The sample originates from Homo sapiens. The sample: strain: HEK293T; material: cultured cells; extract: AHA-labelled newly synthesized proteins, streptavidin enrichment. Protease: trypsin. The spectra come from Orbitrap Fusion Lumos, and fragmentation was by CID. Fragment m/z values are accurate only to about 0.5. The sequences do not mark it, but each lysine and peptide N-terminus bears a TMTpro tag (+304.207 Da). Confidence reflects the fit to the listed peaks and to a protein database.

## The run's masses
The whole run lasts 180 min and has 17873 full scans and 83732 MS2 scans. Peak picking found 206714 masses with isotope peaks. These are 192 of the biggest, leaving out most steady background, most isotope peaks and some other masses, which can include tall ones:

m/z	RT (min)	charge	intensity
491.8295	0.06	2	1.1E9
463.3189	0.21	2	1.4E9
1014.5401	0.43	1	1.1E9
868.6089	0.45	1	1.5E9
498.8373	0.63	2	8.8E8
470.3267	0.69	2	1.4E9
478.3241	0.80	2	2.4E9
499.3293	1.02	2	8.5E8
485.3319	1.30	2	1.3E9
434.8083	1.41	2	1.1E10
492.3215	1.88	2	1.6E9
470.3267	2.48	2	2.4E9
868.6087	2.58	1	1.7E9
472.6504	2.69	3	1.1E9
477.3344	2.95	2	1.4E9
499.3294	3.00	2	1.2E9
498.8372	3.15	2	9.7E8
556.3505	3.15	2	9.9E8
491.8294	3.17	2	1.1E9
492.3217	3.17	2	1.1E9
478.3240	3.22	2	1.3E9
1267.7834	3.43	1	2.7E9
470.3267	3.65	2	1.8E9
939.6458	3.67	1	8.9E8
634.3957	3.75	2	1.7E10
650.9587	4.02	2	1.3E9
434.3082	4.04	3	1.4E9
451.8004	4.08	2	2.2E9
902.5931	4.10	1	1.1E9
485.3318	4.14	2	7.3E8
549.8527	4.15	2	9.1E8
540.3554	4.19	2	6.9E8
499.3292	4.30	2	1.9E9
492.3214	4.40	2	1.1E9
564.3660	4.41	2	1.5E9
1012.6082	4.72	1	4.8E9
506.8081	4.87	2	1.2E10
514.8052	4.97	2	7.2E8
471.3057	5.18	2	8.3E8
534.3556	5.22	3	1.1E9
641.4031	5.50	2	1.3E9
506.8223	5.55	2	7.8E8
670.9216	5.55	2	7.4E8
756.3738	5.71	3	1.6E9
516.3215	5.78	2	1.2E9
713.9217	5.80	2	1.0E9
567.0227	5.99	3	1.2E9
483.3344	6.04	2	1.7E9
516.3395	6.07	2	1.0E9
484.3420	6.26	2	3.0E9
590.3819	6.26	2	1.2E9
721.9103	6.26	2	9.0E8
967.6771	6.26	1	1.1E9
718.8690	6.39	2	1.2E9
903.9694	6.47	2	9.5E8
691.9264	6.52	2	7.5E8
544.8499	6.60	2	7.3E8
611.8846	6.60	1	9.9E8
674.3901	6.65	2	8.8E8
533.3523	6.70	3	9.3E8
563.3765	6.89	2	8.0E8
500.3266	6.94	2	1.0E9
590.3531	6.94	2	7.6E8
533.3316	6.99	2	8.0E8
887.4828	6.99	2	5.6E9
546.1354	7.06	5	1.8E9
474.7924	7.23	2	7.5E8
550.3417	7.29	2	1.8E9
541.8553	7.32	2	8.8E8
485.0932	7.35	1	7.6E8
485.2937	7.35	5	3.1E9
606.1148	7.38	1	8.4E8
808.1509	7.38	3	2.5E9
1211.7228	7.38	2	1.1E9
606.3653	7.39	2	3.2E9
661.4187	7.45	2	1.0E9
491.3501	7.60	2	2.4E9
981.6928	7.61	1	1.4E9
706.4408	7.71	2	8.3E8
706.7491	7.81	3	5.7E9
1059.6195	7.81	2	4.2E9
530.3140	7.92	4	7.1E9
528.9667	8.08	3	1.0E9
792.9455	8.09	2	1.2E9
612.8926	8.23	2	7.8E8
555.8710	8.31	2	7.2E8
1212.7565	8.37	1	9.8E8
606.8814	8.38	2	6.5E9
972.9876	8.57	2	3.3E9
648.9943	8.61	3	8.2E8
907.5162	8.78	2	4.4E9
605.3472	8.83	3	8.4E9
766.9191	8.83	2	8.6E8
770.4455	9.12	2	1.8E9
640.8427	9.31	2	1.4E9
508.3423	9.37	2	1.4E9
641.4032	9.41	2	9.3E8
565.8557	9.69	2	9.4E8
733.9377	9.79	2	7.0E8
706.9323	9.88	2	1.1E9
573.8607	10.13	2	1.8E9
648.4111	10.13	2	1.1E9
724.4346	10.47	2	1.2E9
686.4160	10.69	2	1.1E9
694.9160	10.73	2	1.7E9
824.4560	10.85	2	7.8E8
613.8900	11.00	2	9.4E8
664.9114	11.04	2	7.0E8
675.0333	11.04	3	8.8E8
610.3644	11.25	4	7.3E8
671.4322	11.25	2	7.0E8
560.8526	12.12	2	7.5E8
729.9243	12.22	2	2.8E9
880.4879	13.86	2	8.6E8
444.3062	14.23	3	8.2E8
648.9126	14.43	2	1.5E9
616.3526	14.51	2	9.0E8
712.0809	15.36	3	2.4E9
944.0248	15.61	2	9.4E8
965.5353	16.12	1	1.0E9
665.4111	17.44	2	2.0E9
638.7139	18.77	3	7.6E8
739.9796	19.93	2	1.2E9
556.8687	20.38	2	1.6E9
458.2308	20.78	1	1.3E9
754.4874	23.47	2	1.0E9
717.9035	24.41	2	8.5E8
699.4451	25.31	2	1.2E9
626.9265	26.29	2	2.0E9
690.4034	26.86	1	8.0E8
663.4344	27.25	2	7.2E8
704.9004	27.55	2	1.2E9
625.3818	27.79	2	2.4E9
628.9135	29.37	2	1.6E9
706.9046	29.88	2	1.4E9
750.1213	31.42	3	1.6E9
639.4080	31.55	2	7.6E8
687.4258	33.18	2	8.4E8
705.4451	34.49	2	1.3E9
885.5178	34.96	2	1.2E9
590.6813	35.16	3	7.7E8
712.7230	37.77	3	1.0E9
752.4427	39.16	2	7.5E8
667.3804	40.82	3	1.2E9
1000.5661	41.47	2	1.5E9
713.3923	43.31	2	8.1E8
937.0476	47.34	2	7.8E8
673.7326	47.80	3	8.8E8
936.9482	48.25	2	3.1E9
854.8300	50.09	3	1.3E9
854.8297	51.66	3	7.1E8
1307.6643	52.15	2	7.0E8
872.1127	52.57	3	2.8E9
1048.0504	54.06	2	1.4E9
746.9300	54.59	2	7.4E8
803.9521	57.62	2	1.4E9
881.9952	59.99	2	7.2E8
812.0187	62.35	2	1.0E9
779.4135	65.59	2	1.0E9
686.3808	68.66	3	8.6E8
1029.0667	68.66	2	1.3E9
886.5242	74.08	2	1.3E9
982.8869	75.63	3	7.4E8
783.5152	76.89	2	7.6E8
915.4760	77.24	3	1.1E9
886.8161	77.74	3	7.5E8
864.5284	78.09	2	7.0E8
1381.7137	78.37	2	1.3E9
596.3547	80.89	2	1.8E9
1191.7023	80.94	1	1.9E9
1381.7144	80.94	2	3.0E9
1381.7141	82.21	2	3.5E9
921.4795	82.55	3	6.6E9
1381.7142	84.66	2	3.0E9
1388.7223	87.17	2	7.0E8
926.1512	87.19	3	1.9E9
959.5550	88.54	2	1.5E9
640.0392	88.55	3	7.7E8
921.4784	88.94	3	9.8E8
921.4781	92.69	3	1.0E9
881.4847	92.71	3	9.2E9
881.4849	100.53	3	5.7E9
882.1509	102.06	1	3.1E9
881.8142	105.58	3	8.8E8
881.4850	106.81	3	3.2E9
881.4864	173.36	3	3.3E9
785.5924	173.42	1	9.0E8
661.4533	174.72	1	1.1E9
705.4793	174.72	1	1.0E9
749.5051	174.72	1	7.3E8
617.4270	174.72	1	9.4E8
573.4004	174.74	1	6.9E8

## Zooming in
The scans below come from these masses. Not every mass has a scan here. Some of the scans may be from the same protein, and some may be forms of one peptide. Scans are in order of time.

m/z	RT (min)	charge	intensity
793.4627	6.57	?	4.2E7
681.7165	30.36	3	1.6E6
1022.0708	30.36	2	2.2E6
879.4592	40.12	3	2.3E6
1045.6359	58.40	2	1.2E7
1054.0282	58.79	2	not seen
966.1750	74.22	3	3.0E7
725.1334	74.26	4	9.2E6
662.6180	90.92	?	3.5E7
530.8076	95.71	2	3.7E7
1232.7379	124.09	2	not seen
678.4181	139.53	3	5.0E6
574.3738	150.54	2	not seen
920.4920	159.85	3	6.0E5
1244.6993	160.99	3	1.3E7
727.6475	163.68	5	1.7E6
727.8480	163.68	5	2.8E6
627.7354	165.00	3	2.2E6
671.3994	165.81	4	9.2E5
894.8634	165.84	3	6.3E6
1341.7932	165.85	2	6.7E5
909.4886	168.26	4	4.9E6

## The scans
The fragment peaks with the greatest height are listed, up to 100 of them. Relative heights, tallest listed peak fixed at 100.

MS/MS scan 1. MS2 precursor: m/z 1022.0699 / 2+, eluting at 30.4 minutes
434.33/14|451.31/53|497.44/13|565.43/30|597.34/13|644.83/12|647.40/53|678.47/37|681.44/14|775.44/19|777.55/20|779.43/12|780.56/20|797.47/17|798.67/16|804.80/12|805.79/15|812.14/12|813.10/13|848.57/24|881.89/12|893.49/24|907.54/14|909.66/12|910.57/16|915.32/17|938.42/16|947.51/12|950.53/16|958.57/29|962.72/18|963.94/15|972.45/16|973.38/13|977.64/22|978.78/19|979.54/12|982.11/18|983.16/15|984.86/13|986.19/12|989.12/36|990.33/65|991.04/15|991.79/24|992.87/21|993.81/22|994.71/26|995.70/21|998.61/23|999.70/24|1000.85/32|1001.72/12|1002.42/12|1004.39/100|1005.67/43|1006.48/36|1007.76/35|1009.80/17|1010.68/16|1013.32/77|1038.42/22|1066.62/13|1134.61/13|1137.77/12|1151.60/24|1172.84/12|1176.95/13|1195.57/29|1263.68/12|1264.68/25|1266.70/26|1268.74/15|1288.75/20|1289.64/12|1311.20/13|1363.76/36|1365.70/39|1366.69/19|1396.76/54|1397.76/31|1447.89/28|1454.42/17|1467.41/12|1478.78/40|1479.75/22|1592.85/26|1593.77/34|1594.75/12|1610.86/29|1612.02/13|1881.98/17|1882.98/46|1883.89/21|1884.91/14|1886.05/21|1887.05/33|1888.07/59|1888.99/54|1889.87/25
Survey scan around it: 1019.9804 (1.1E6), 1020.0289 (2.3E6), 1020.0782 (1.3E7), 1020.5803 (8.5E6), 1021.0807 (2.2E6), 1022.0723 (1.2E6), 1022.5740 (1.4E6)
Best candidate: NLDGAYQEAVINK (confidence 0.99)
From: AT-rich interactive domain-containing protein 4B (ARID4B, Q4LE39)
What each peak is: 434.33 (y1-NH3); 451.31 (y1); 565.43 (y2); 647.40 (b3); 678.47 (y3); 775.44 (b5); 777.55 (y4); 813.10 (y12++); 848.57 (y5); 938.42 (b6); 977.64 (y6); 1013.32 (precursor-H2O++); 1066.62 (b7); 1195.57 (b8); 1266.70 (b9); 1268.74 (y8); 1365.70 (b10); 1366.69 (b10 isotope); 1396.76 (y10); 1397.76 (y10 isotope); 1478.78 (b11); 1479.75 (b11 isotope); 1592.85 (b12)

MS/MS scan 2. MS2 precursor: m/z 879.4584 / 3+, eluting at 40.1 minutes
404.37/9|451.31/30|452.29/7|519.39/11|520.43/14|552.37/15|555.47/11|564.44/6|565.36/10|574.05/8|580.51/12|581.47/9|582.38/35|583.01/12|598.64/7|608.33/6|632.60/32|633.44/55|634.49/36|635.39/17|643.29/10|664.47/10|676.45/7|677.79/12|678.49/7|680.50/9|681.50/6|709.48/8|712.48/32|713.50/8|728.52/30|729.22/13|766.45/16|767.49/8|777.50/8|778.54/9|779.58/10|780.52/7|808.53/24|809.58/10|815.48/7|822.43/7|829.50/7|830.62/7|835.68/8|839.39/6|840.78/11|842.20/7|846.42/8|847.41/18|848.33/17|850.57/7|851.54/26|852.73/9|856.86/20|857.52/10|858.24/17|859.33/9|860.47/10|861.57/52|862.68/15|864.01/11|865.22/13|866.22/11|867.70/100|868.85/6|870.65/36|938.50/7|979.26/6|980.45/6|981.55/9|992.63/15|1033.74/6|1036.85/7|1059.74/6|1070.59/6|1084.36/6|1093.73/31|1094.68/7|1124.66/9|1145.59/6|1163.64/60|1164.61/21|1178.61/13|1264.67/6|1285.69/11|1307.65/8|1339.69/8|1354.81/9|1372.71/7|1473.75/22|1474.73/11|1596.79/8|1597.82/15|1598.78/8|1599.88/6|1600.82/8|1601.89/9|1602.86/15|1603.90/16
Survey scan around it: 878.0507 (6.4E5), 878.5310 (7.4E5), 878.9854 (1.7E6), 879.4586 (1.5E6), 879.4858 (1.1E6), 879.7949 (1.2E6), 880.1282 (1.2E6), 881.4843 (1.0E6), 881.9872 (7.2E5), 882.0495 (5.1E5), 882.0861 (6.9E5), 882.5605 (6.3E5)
Best candidate: LFFPSSSGSASTPQEEQTK (confidence 0.99)
From: Ubiquitin carboxyl-terminal hydrolase 19 (USP19, O94966)
What each peak is: 451.31 (y1); 452.29 (y1 isotope); 552.37 (y2); 565.36 (b2); 582.38 (y7++); 643.29 (b10++); 676.45 (y9++); 680.50 (y3); 712.48 (b3); 713.50 (b3 isotope); 728.52 (b12-H2O++); 870.65 (y14++); 938.50 (y5); 979.26 (b16++); 1036.85 (y17++); 1070.59 (b7); 1093.73 (b18++); 1145.59 (y7-H2O); 1163.64 (y7); 1164.61 (y7 isotope); 1264.67 (y8); 1285.69 (b10); 1372.71 (b11); 1473.75 (b12); 1474.73 (b12 isotope)

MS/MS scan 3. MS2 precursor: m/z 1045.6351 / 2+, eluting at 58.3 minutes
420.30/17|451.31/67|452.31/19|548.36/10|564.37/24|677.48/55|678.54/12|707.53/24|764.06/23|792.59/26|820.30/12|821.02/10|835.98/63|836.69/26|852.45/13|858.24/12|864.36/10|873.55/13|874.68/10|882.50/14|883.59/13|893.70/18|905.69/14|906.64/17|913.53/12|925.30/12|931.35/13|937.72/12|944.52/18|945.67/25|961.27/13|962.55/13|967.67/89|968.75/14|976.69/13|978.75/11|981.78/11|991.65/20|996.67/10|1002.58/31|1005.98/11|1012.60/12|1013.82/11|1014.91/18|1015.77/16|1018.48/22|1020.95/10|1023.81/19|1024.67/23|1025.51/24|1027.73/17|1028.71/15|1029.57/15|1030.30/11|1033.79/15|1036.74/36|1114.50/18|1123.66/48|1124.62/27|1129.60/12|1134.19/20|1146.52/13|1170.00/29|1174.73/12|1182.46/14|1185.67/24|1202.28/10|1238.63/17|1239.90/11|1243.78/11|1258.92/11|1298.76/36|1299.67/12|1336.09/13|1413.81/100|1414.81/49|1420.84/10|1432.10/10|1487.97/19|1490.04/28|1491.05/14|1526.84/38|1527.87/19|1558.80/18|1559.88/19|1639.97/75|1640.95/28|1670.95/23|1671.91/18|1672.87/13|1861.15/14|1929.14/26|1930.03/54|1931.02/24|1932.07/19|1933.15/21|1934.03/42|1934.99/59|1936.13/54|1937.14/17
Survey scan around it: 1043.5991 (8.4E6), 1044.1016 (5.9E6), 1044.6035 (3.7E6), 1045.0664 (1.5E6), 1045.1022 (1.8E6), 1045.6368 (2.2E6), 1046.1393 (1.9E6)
Best candidate: DKDFAIDIIK (confidence 0.99)
From: Inorganic pyrophosphatase (PPA1, Q15181)
What each peak is: 420.30 (b1); 451.31 (y1); 452.31 (y1 isotope); 564.37 (y2); 677.48 (y3); 678.54 (y3 isotope); 792.59 (y4); 835.98 (y9++); 852.45 (b2); 905.69 (y5); 967.67 (b3); 968.75 (b3 isotope); 976.69 (y6); 1036.74 (precursor-H2O++); 1114.50 (b4); 1123.66 (y7); 1124.62 (y7 isotope); 1185.67 (b5); 1238.63 (y8); 1298.76 (b6); 1299.67 (b6 isotope); 1413.81 (b7); 1414.81 (b7 isotope); 1526.84 (b8); 1527.87 (b8 isotope); 1639.97 (b9); 1640.95 (b9 isotope); 1670.95 (y9); 1671.91 (y9 isotope)

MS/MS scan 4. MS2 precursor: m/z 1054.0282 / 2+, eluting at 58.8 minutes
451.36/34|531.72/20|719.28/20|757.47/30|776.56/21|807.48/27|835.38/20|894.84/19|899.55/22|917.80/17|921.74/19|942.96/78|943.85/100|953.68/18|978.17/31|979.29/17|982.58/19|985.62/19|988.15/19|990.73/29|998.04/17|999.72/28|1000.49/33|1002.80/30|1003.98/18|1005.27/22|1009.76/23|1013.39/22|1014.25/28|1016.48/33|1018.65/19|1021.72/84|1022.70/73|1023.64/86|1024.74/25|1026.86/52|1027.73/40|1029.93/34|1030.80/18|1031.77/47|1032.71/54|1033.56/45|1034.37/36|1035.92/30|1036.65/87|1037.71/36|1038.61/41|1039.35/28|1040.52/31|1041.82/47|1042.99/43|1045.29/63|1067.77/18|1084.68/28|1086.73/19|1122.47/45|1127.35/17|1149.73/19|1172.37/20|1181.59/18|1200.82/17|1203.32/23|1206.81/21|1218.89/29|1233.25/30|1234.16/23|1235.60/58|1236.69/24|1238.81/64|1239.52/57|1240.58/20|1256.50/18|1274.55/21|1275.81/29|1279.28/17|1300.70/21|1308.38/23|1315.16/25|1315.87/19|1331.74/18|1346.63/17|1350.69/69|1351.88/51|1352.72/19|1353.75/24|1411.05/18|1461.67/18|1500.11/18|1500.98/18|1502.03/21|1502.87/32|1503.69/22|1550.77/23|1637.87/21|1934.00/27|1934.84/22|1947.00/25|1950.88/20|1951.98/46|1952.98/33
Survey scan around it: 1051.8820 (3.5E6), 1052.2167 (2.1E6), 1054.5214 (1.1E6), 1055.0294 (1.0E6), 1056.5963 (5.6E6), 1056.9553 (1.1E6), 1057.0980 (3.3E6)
Best candidate: ENSTASEVLDSLSQSVH (confidence 0.99)
From: Ubiquitin carboxyl-terminal hydrolase 19 (USP19, O94966)
What each peak is: 719.28 (b4-NH3); 757.47 (y7); 807.48 (b5); 985.62 (y9); 1023.64 (b7); 1024.74 (b7 isotope); 1045.29 (precursor-H2O++); 1084.68 (y10); 1122.47 (b8); 1235.60 (b9); 1236.69 (b9 isotope); 1300.70 (y12); 1350.69 (b10); 1351.88 (b10 isotope); 1353.75 (y13-H2O); 1550.77 (b12); 1637.87 (b13); 1934.00 (b16-H2O); 1934.84 (b16-H2O isotope); 1951.98 (b16); 1952.98 (b16 isotope)

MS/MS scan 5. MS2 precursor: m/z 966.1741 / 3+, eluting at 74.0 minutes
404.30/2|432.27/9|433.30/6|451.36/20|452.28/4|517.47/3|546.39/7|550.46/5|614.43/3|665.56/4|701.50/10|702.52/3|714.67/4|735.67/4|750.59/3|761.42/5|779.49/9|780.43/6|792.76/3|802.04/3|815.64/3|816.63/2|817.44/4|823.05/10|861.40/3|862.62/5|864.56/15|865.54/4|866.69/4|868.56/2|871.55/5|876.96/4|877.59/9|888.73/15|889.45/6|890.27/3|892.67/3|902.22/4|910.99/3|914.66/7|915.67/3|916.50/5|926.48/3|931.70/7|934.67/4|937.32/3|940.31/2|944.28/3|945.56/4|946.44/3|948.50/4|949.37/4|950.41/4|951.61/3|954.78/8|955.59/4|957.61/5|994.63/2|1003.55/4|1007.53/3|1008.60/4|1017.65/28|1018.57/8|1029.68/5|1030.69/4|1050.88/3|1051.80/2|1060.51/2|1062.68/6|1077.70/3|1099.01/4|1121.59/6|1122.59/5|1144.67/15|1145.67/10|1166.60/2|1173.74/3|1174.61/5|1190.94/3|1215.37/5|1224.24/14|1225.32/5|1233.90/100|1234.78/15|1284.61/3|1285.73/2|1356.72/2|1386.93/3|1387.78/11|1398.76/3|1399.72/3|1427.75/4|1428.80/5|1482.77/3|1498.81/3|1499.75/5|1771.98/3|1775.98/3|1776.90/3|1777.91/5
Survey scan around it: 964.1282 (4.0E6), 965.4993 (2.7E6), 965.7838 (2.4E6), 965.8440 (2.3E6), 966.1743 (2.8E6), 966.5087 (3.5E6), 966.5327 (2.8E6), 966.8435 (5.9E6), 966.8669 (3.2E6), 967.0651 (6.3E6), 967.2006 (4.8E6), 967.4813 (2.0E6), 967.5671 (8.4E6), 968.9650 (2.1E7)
Best candidate: VIAINVDDPDAANYNDINDVK (confidence 0.99)
From: Inorganic pyrophosphatase (PPA1, Q15181)
What each peak is: 404.30 (b1); 451.36 (y1); 452.28 (y1 isotope); 517.47 (b2); 550.46 (y2); 665.56 (y3); 701.50 (b4); 702.52 (b4 isotope); 779.49 (y4); 780.43 (y4 isotope); 815.64 (b5); 876.96 (y13++); 888.73 (b14++); 892.67 (y5); 914.66 (b6); 915.67 (b6 isotope); 934.67 (y14++); 1007.53 (y6); 1029.68 (b7); 1030.69 (b7 isotope); 1121.59 (y7); 1122.59 (y7 isotope); 1144.67 (b8); 1145.67 (b8 isotope); 1284.61 (y8); 1285.73 (y8 isotope); 1356.72 (b10); 1398.76 (y9); 1399.72 (y9 isotope); 1427.75 (b11); 1498.81 (b12); 1775.98 (b14); 1776.90 (b14 isotope)

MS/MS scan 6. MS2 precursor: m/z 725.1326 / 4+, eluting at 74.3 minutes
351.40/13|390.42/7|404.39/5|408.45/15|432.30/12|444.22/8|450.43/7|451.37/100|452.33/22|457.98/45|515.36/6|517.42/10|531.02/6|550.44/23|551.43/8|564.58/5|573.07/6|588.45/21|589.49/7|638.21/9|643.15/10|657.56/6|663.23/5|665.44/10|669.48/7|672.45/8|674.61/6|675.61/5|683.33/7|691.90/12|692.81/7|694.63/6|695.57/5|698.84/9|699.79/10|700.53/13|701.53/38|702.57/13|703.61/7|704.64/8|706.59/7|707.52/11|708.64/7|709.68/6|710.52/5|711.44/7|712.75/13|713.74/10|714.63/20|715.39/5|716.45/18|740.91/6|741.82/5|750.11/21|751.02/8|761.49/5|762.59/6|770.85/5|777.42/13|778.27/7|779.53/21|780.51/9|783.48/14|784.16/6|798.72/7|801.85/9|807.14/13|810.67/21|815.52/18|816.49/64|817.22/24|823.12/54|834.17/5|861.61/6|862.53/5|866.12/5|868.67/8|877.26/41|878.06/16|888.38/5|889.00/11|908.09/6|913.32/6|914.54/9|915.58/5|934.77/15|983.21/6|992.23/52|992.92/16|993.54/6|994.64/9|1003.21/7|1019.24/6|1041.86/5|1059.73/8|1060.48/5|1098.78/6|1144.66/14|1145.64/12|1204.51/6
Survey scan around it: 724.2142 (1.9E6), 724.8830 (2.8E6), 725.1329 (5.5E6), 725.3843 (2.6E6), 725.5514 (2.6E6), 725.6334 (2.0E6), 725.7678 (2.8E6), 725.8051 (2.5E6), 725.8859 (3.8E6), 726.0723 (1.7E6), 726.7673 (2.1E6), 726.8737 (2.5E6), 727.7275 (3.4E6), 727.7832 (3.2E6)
Best candidate: VIAINVDDPDAANYNDINDVK selected as M+1 (confidence 0.45); alternatively VIAINVDDPDAANYN[Deamidated]DINDVK (confidence 0.25); alternatively VIAINVDDPDAAN[Deamidated]YNDINDVK (confidence 0.15); alternatively another sequence or form (confidence 0.15)
From: Inorganic pyrophosphatase (PPA1, Q15181), if the peptide is right
What each peak is for the leading candidate: 404.39 (b1); 451.37 (y1); 452.33 (y1 isotope); 457.98 (b6++); 517.42 (b2); 550.44 (y2); 551.43 (y2 isotope); 588.45 (b3); 589.49 (b3 isotope); 665.44 (y3); 701.53 (b4); 702.57 (b4 isotope); 714.63 (b11++); 750.11 (b12++); 761.49 (y4-H2O); 779.53 (y4); 780.51 (y4 isotope); 807.14 (b13++); 815.52 (b5); 877.26 (y13++); 914.54 (b6); 915.58 (b6 isotope); 934.77 (y14++); 992.23 (y15++); 1059.73 (b17++); 1144.66 (b8); 1145.64 (b8 isotope)

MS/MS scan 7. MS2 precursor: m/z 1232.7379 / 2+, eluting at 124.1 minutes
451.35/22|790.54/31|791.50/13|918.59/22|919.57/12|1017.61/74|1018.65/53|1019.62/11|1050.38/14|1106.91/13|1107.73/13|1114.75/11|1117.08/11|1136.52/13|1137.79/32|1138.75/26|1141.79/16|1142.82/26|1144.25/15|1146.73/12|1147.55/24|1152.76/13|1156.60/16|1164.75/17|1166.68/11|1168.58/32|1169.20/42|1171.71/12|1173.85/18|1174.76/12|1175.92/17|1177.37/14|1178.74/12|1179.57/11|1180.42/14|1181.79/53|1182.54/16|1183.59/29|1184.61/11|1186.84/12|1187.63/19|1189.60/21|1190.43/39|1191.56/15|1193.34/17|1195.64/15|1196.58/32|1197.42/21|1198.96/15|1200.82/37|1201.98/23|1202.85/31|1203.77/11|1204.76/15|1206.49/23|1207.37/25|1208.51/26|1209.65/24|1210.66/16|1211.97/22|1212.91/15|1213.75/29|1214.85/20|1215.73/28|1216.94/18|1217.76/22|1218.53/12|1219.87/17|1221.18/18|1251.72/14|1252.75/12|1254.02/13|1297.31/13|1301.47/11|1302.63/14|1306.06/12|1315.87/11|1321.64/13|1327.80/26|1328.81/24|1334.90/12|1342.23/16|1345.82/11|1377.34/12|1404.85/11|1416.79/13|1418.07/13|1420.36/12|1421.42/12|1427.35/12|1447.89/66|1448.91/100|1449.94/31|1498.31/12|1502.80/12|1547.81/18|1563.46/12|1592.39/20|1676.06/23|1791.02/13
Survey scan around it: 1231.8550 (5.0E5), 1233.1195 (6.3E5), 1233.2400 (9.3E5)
Best candidate: GTVLDQVPVNPSLYLIK (confidence 0.90)
From: Spindlin-1 (SPIN1, Q9Y657) (or a close relative)
What each peak is: 451.35 (y1); 790.54 (b5); 791.50 (b5 isotope); 918.59 (b6); 919.57 (b6 isotope); 1017.61 (b7); 1018.65 (b7 isotope); 1114.75 (b8); 1137.79 (y7); 1138.75 (y7 isotope); 1195.64 (b9-H2O); 1213.75 (b9); 1214.85 (b9 isotope); 1251.72 (y8); 1252.75 (y8 isotope); 1327.80 (b10); 1328.81 (b10 isotope); 1447.89 (y10)

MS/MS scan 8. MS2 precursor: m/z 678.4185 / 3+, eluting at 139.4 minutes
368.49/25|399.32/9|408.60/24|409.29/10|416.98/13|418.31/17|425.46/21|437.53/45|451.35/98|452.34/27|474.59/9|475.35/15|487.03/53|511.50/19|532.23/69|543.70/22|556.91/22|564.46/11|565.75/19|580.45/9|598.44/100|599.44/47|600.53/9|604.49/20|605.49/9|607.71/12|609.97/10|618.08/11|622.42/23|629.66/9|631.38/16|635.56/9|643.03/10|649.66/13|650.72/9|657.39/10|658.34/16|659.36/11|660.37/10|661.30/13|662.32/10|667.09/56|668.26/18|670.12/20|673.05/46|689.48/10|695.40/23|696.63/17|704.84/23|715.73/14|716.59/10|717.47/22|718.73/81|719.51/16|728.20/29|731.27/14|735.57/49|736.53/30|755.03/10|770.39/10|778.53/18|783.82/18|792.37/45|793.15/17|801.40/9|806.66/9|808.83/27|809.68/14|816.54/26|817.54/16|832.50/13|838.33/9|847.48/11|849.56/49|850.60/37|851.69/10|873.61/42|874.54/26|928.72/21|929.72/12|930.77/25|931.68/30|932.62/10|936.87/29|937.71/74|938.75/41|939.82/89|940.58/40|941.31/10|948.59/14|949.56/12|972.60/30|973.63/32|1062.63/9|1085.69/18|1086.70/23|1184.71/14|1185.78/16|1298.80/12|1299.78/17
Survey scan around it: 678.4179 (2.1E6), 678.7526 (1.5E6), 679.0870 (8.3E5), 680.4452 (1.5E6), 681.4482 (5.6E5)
Best candidate: IGELVGVLVNHFK (confidence 0.99)
From: Unconventional myosin-Id (MYO1D, O94832)
What each peak is: 418.31 (b1); 437.53 (b6++); 451.35 (y1); 452.34 (y1 isotope); 475.35 (b2); 487.03 (b7++); 543.70 (b8++); 580.45 (y2-H2O); 598.44 (y2); 599.44 (y2 isotope); 604.49 (b3); 605.49 (b3 isotope); 715.73 (y10++); 717.47 (b4); 718.73 (b11++); 735.57 (y3); 736.53 (y3 isotope); 792.37 (b12++); 816.54 (b5); 817.54 (b5 isotope); 832.50 (y4-NH3); 849.56 (y4); 873.61 (b6); 874.54 (b6 isotope); 948.59 (y5); 972.60 (b7); 1085.69 (b8); 1184.71 (b9); 1298.80 (b10)

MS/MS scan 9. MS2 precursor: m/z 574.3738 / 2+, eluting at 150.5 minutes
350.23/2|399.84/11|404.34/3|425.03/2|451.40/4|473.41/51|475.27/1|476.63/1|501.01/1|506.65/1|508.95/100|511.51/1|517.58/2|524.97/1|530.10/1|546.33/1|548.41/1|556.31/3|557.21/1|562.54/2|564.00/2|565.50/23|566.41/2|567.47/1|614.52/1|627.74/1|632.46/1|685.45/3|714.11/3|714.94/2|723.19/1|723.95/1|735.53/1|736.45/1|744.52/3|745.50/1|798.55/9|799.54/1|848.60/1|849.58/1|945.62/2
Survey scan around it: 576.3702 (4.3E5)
Best candidate: VPLALFAL (confidence 0.80); alternatively another sequence or form (confidence 0.20)
From: Xaa-Pro dipeptidase (PEPD, P12955), if the peptide is right
What each peak is: 350.23 (y3); 404.34 (b1); 473.41 (a2); 565.50 (precursor-H2O++); 685.45 (b4); 744.52 (y7); 745.50 (y7 isotope); 798.55 (b5); 799.54 (b5 isotope)

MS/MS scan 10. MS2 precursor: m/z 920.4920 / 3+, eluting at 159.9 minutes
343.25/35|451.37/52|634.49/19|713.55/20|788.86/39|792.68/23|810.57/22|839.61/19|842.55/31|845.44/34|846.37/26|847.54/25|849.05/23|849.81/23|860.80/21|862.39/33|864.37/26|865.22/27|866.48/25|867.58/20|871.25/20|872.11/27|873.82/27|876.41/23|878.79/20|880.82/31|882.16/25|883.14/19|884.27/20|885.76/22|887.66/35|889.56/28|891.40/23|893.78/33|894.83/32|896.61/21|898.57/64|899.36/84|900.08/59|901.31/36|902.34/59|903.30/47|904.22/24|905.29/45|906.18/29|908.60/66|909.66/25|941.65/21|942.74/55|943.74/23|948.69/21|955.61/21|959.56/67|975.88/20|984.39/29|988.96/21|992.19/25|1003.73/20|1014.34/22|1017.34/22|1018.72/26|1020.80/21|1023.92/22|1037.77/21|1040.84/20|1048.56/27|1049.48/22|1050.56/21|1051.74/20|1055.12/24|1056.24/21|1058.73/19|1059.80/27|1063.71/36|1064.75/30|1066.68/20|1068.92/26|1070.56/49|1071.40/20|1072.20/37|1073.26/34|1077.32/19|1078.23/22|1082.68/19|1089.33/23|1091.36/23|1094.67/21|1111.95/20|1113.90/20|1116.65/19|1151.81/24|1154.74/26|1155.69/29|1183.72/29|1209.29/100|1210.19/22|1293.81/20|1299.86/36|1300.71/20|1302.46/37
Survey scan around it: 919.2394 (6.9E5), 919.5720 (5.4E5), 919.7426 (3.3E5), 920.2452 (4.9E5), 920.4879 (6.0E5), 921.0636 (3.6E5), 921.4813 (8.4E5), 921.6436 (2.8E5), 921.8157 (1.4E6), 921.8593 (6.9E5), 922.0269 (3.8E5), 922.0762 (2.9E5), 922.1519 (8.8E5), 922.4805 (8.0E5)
Best candidate: TVEPGIYFIDHLLDEALADPAR (confidence 0.99)
From: Xaa-Pro dipeptidase (PEPD, P12955)
What each peak is: 343.25 (y3); 634.49 (b3); 713.55 (y7); 788.86 (b11++); 842.55 (y8); 845.44 (b12++); 902.34 (b13++); 959.56 (b14++); 1059.80 (b16++); 1063.71 (y19++); 1070.56 (y10); 1071.40 (y10 isotope); 1151.81 (b18++); 1183.72 (y11); 1209.29 (b19++)

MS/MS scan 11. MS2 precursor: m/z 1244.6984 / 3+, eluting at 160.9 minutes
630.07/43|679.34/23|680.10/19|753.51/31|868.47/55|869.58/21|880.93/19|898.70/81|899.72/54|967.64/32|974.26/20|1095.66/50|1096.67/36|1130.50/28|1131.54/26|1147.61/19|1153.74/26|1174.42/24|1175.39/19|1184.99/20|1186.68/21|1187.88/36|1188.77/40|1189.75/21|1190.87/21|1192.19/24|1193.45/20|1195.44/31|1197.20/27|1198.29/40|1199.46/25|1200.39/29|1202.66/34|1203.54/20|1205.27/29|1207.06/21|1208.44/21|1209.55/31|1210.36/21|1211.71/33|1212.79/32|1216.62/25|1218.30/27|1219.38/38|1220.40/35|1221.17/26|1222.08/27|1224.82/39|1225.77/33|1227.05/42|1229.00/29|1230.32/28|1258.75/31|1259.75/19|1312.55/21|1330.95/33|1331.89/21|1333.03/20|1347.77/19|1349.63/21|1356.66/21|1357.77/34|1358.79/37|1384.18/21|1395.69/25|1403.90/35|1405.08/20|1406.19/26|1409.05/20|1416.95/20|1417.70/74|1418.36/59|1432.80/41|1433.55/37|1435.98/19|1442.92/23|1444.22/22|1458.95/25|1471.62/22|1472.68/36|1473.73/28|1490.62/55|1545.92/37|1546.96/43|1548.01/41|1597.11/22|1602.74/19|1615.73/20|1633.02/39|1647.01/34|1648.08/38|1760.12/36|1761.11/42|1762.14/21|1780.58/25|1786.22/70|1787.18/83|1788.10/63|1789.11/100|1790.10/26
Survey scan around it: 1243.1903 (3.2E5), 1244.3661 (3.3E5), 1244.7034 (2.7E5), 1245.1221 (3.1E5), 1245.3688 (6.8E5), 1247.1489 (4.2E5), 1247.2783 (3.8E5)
Best candidate: YAVDDVQYVDEIASVLTSQ[Deamidated]KPSVLLTLR (confidence 0.40); alternatively YAVDDVQ[Deamidated]YVDEIASVLTSQKPSVLLTLR (confidence 0.25); alternatively YAVDDVQYVDEIASVLTSQKPSVLLTLR selected as M+1 (confidence 0.25)
From: Xaa-Pro dipeptidase (PEPD, P12955)
What each peak is for the leading candidate: 753.51 (b4); 868.47 (b5); 869.58 (b5 isotope); 898.70 (y8); 899.72 (y8 isotope); 967.64 (b6); 974.26 (y15++); 1095.66 (b7); 1096.67 (b7 isotope); 1258.75 (b8); 1259.75 (b8 isotope); 1330.95 (y9); 1331.89 (y9 isotope); 1357.77 (b9); 1409.05 (b20-H2O++); 1417.70 (b20++); 1432.80 (y23++); 1442.92 (y10-NH3); 1490.62 (y24++); 1546.96 (y11); 1633.02 (y27++); 1648.08 (y12); 1761.11 (y13); 1762.14 (y13 isotope)

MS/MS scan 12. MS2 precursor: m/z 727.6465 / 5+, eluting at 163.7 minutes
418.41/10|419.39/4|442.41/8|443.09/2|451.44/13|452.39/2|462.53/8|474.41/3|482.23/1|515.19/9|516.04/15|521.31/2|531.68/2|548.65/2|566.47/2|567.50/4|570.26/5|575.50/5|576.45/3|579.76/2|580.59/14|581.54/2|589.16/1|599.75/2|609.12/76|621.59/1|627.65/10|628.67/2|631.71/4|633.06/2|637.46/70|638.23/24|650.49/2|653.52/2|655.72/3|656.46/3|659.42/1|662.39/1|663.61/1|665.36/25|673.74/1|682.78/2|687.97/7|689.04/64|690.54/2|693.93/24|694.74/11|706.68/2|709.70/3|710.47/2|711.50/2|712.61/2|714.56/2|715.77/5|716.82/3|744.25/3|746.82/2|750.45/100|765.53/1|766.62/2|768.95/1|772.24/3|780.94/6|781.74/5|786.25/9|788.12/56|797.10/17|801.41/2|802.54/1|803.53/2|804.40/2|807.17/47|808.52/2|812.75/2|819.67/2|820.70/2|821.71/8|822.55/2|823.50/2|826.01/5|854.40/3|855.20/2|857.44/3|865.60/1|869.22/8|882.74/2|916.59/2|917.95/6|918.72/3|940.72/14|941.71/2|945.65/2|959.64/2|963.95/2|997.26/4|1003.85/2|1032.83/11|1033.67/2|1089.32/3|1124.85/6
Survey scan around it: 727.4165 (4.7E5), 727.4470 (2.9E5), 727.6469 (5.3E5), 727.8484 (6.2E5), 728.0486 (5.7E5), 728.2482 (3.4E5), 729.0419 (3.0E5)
Best candidate: SVKPQILSVFGDIALAIGGEFKK (confidence 0.99)
From: Importin subunit beta-1 (KPNB1, Q14974)
What each peak is: 451.44 (y1); 452.39 (y1 isotope); 516.04 (y3++); 580.59 (y4++); 609.12 (y5++); 637.46 (y6++); 693.93 (y7++); 940.72 (b12++); 1032.83 (b14++)

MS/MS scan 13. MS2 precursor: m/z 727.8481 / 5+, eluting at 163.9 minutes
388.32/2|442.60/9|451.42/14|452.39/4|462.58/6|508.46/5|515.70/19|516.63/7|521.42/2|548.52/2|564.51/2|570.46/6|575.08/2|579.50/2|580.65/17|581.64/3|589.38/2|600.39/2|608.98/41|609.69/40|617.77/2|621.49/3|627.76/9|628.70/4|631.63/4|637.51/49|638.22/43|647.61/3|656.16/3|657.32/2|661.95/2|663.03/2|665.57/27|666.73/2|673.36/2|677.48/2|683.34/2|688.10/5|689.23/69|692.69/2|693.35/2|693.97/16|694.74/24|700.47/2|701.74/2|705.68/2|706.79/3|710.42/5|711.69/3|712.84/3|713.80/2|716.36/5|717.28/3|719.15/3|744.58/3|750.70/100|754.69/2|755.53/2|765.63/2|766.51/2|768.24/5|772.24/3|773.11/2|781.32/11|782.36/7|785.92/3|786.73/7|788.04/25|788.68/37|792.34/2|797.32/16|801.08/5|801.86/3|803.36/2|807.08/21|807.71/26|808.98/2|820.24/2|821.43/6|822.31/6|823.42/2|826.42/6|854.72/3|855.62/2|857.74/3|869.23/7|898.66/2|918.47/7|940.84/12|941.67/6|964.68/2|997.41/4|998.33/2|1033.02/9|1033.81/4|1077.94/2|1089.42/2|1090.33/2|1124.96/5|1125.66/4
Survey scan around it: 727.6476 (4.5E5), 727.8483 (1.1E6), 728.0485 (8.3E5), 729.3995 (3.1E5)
Best candidate: SVKPQILSVFGDIALAIGGEFKK selected as M+1 (confidence 0.95)
From: Importin subunit beta-1 (KPNB1, Q14974)
What each peak is: 442.60 (y2++); 451.42 (y1); 452.39 (y1 isotope); 580.65 (y4++); 608.98 (y5++); 637.51 (y6++); 693.97 (y7++); 781.32 (b9++); 940.84 (b12++); 1033.02 (b14++)

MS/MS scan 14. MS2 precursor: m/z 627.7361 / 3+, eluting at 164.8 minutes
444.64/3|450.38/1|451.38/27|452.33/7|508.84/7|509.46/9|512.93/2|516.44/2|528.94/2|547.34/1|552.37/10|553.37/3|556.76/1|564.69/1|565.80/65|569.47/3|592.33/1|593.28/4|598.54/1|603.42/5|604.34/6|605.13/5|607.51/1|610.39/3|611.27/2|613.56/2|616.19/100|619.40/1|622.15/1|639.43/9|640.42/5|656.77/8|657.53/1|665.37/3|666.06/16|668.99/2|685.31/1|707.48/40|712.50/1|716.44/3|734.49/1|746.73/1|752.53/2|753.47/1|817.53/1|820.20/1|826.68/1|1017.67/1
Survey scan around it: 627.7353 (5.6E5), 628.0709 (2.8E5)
Best candidate: VVSIIAELLSTK (confidence 0.90)
From: Unconventional myosin-Id (MYO1D, O94832)
What each peak is: 451.38 (y1); 452.33 (y1 isotope); 508.84 (b7++); 552.37 (y2); 553.37 (y2 isotope); 565.80 (b8++); 639.43 (y3); 665.37 (b10++); 752.53 (y4); 753.47 (y4 isotope)

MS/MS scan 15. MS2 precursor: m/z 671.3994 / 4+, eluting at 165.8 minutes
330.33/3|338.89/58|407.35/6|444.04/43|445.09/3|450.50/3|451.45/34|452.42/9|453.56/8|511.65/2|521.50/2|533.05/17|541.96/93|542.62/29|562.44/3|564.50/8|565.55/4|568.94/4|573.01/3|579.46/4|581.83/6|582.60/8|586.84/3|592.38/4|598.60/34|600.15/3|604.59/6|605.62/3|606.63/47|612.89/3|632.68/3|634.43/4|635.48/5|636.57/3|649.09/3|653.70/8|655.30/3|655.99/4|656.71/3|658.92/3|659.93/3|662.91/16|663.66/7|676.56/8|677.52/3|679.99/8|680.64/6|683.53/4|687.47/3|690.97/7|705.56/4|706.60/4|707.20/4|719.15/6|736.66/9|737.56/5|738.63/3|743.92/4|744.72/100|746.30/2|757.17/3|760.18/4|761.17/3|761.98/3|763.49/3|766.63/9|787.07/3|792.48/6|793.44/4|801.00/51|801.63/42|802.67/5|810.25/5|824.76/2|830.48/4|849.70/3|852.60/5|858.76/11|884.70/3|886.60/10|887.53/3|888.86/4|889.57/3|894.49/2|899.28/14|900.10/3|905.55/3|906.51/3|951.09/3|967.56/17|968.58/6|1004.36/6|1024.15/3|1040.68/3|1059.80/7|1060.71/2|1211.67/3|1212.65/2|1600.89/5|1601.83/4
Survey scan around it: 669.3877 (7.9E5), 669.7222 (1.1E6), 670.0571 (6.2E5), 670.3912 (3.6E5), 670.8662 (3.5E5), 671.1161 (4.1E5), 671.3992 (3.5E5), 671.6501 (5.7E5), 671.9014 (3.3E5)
Best candidate: VSITFDPFLYLPVPLPQK (confidence 0.99)
From: Ubiquitin carboxyl-terminal hydrolase 19 (USP19, O94966)
What each peak is: 338.89 (y3++); 444.04 (y5++); 451.45 (y1); 452.42 (y1 isotope); 533.05 (b7++ or y7-H2O++); 541.96 (y7++); 579.46 (y2); 598.60 (y8++); 604.59 (b3); 605.62 (b3 isotope); 606.63 (b8++); 662.91 (b9++); 676.56 (y3); 677.52 (y3 isotope); 679.99 (y9++); 687.47 (b4-H2O); 705.56 (b4); 736.66 (y10++); 744.72 (b10++); 801.00 (b11++); 810.25 (y11++); 852.60 (b5); 858.76 (y12++); 886.60 (y5); 887.53 (y5 isotope); 899.28 (b13++); 967.56 (b6); 968.58 (b6 isotope); 1211.67 (b8); 1212.65 (b8 isotope); 1600.89 (b11); 1601.83 (b11 isotope)

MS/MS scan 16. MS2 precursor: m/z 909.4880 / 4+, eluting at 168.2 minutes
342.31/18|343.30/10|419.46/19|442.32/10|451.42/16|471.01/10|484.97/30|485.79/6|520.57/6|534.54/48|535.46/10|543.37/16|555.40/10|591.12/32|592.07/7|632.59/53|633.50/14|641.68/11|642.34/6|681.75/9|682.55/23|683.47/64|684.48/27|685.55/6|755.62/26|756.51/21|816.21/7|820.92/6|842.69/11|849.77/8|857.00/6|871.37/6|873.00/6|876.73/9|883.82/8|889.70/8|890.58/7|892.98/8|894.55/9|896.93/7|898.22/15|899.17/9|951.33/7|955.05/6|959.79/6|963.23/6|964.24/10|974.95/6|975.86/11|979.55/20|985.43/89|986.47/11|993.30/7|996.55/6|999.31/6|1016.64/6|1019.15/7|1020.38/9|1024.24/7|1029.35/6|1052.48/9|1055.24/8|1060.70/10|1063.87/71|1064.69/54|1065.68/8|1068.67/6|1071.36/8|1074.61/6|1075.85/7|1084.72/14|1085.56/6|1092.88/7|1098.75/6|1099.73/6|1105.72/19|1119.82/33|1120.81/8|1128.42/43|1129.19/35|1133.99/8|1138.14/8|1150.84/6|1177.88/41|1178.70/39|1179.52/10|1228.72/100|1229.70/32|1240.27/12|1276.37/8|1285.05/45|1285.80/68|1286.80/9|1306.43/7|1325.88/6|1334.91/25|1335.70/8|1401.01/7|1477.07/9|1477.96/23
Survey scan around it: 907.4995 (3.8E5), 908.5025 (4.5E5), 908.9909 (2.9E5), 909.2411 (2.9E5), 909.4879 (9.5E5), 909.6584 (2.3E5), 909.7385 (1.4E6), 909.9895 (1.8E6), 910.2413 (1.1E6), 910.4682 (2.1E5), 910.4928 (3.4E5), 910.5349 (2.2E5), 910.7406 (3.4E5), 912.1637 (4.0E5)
Best candidate: HLQPGMVLTVEPGIYFIDHLLDEALADPAR (confidence 0.95)
From: Xaa-Pro dipeptidase (PEPD, P12955)
What each peak is: 342.31 (b3++); 419.46 (b5++); 442.32 (b1); 484.97 (b6++); 534.54 (b7++); 555.40 (b2); 591.12 (b8++); 641.68 (b9++); 642.34 (y6); 683.47 (b3); 684.48 (b3 isotope); 755.62 (b11++); 842.69 (y8); 1052.48 (y10-H2O); 1063.87 (y19++); 1128.42 (y20++); 1177.88 (y21++); 1285.05 (y23++); 1477.07 (y27++)

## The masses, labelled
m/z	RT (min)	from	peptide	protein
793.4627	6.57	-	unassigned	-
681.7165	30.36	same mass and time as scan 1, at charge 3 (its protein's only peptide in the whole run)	NLDGAYQEAVINK	ARID4B (rests on one peptide)
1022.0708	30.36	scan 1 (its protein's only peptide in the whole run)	NLDGAYQEAVINK	ARID4B (rests on one peptide)
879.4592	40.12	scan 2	LFFPSSSGSASTPQEEQTK	USP19
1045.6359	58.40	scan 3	DKDFAIDIIK	PPA1
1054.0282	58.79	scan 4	ENSTASEVLDSLSQSVH	USP19
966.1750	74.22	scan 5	VIAINVDDPDAANYNDINDVK	PPA1
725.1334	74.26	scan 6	VIAINVDDPDAANYNDINDVK selected as M+1 (only a guess)	PPA1, if the peptide is right
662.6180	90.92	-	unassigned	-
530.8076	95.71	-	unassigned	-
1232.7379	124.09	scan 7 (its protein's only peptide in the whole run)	GTVLDQVPVNPSLYLIK	SPIN1 (or a close relative) (rests on one peptide)
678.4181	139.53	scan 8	IGELVGVLVNHFK	MYO1D
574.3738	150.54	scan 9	VPLALFAL (uncertain)	PEPD, if the peptide is right
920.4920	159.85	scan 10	TVEPGIYFIDHLLDEALADPAR	PEPD
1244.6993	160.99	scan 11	YAVDDVQYVDEIASVLTSQ[Deamidated]KPSVLLTLR (uncertain)	PEPD
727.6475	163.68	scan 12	SVKPQILSVFGDIALAIGGEFKK	KPNB1
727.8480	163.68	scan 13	SVKPQILSVFGDIALAIGGEFKK selected as M+1	KPNB1
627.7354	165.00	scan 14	VVSIIAELLSTK	MYO1D
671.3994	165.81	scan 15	VSITFDPFLYLPVPLPQK	USP19
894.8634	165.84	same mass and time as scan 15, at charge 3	VSITFDPFLYLPVPLPQK	USP19
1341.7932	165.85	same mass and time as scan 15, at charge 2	VSITFDPFLYLPVPLPQK	USP19
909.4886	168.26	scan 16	HLQPGMVLTVEPGIYFIDHLLDEALADPAR	PEPD

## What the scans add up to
- Scans 2, 4 and 15: 3 peptides of Ubiquitin carboxyl-terminal hydrolase 19 (USP19, O94966). These scans cover residues 80-98, 662-679 and 706-722 of its 1318 residues.
- Scans 3 and 5: 2 peptides of Inorganic pyrophosphatase (PPA1, Q15181). These scans cover residues 156-176 and 212-221 of its 289 residues. Scan 6 may belong here too.
- Scans 8 and 14: 2 peptides of Unconventional myosin-Id (MYO1D, O94832). These scans cover residues 296-307 and 942-954 of its 1006 residues.
- Scans 10, 11 and 16: 3 peptides of Xaa-Pro dipeptidase (PEPD, P12955). These scans cover residues 121-148 and 402-431 of its 493 residues. Scan 9 may belong here too.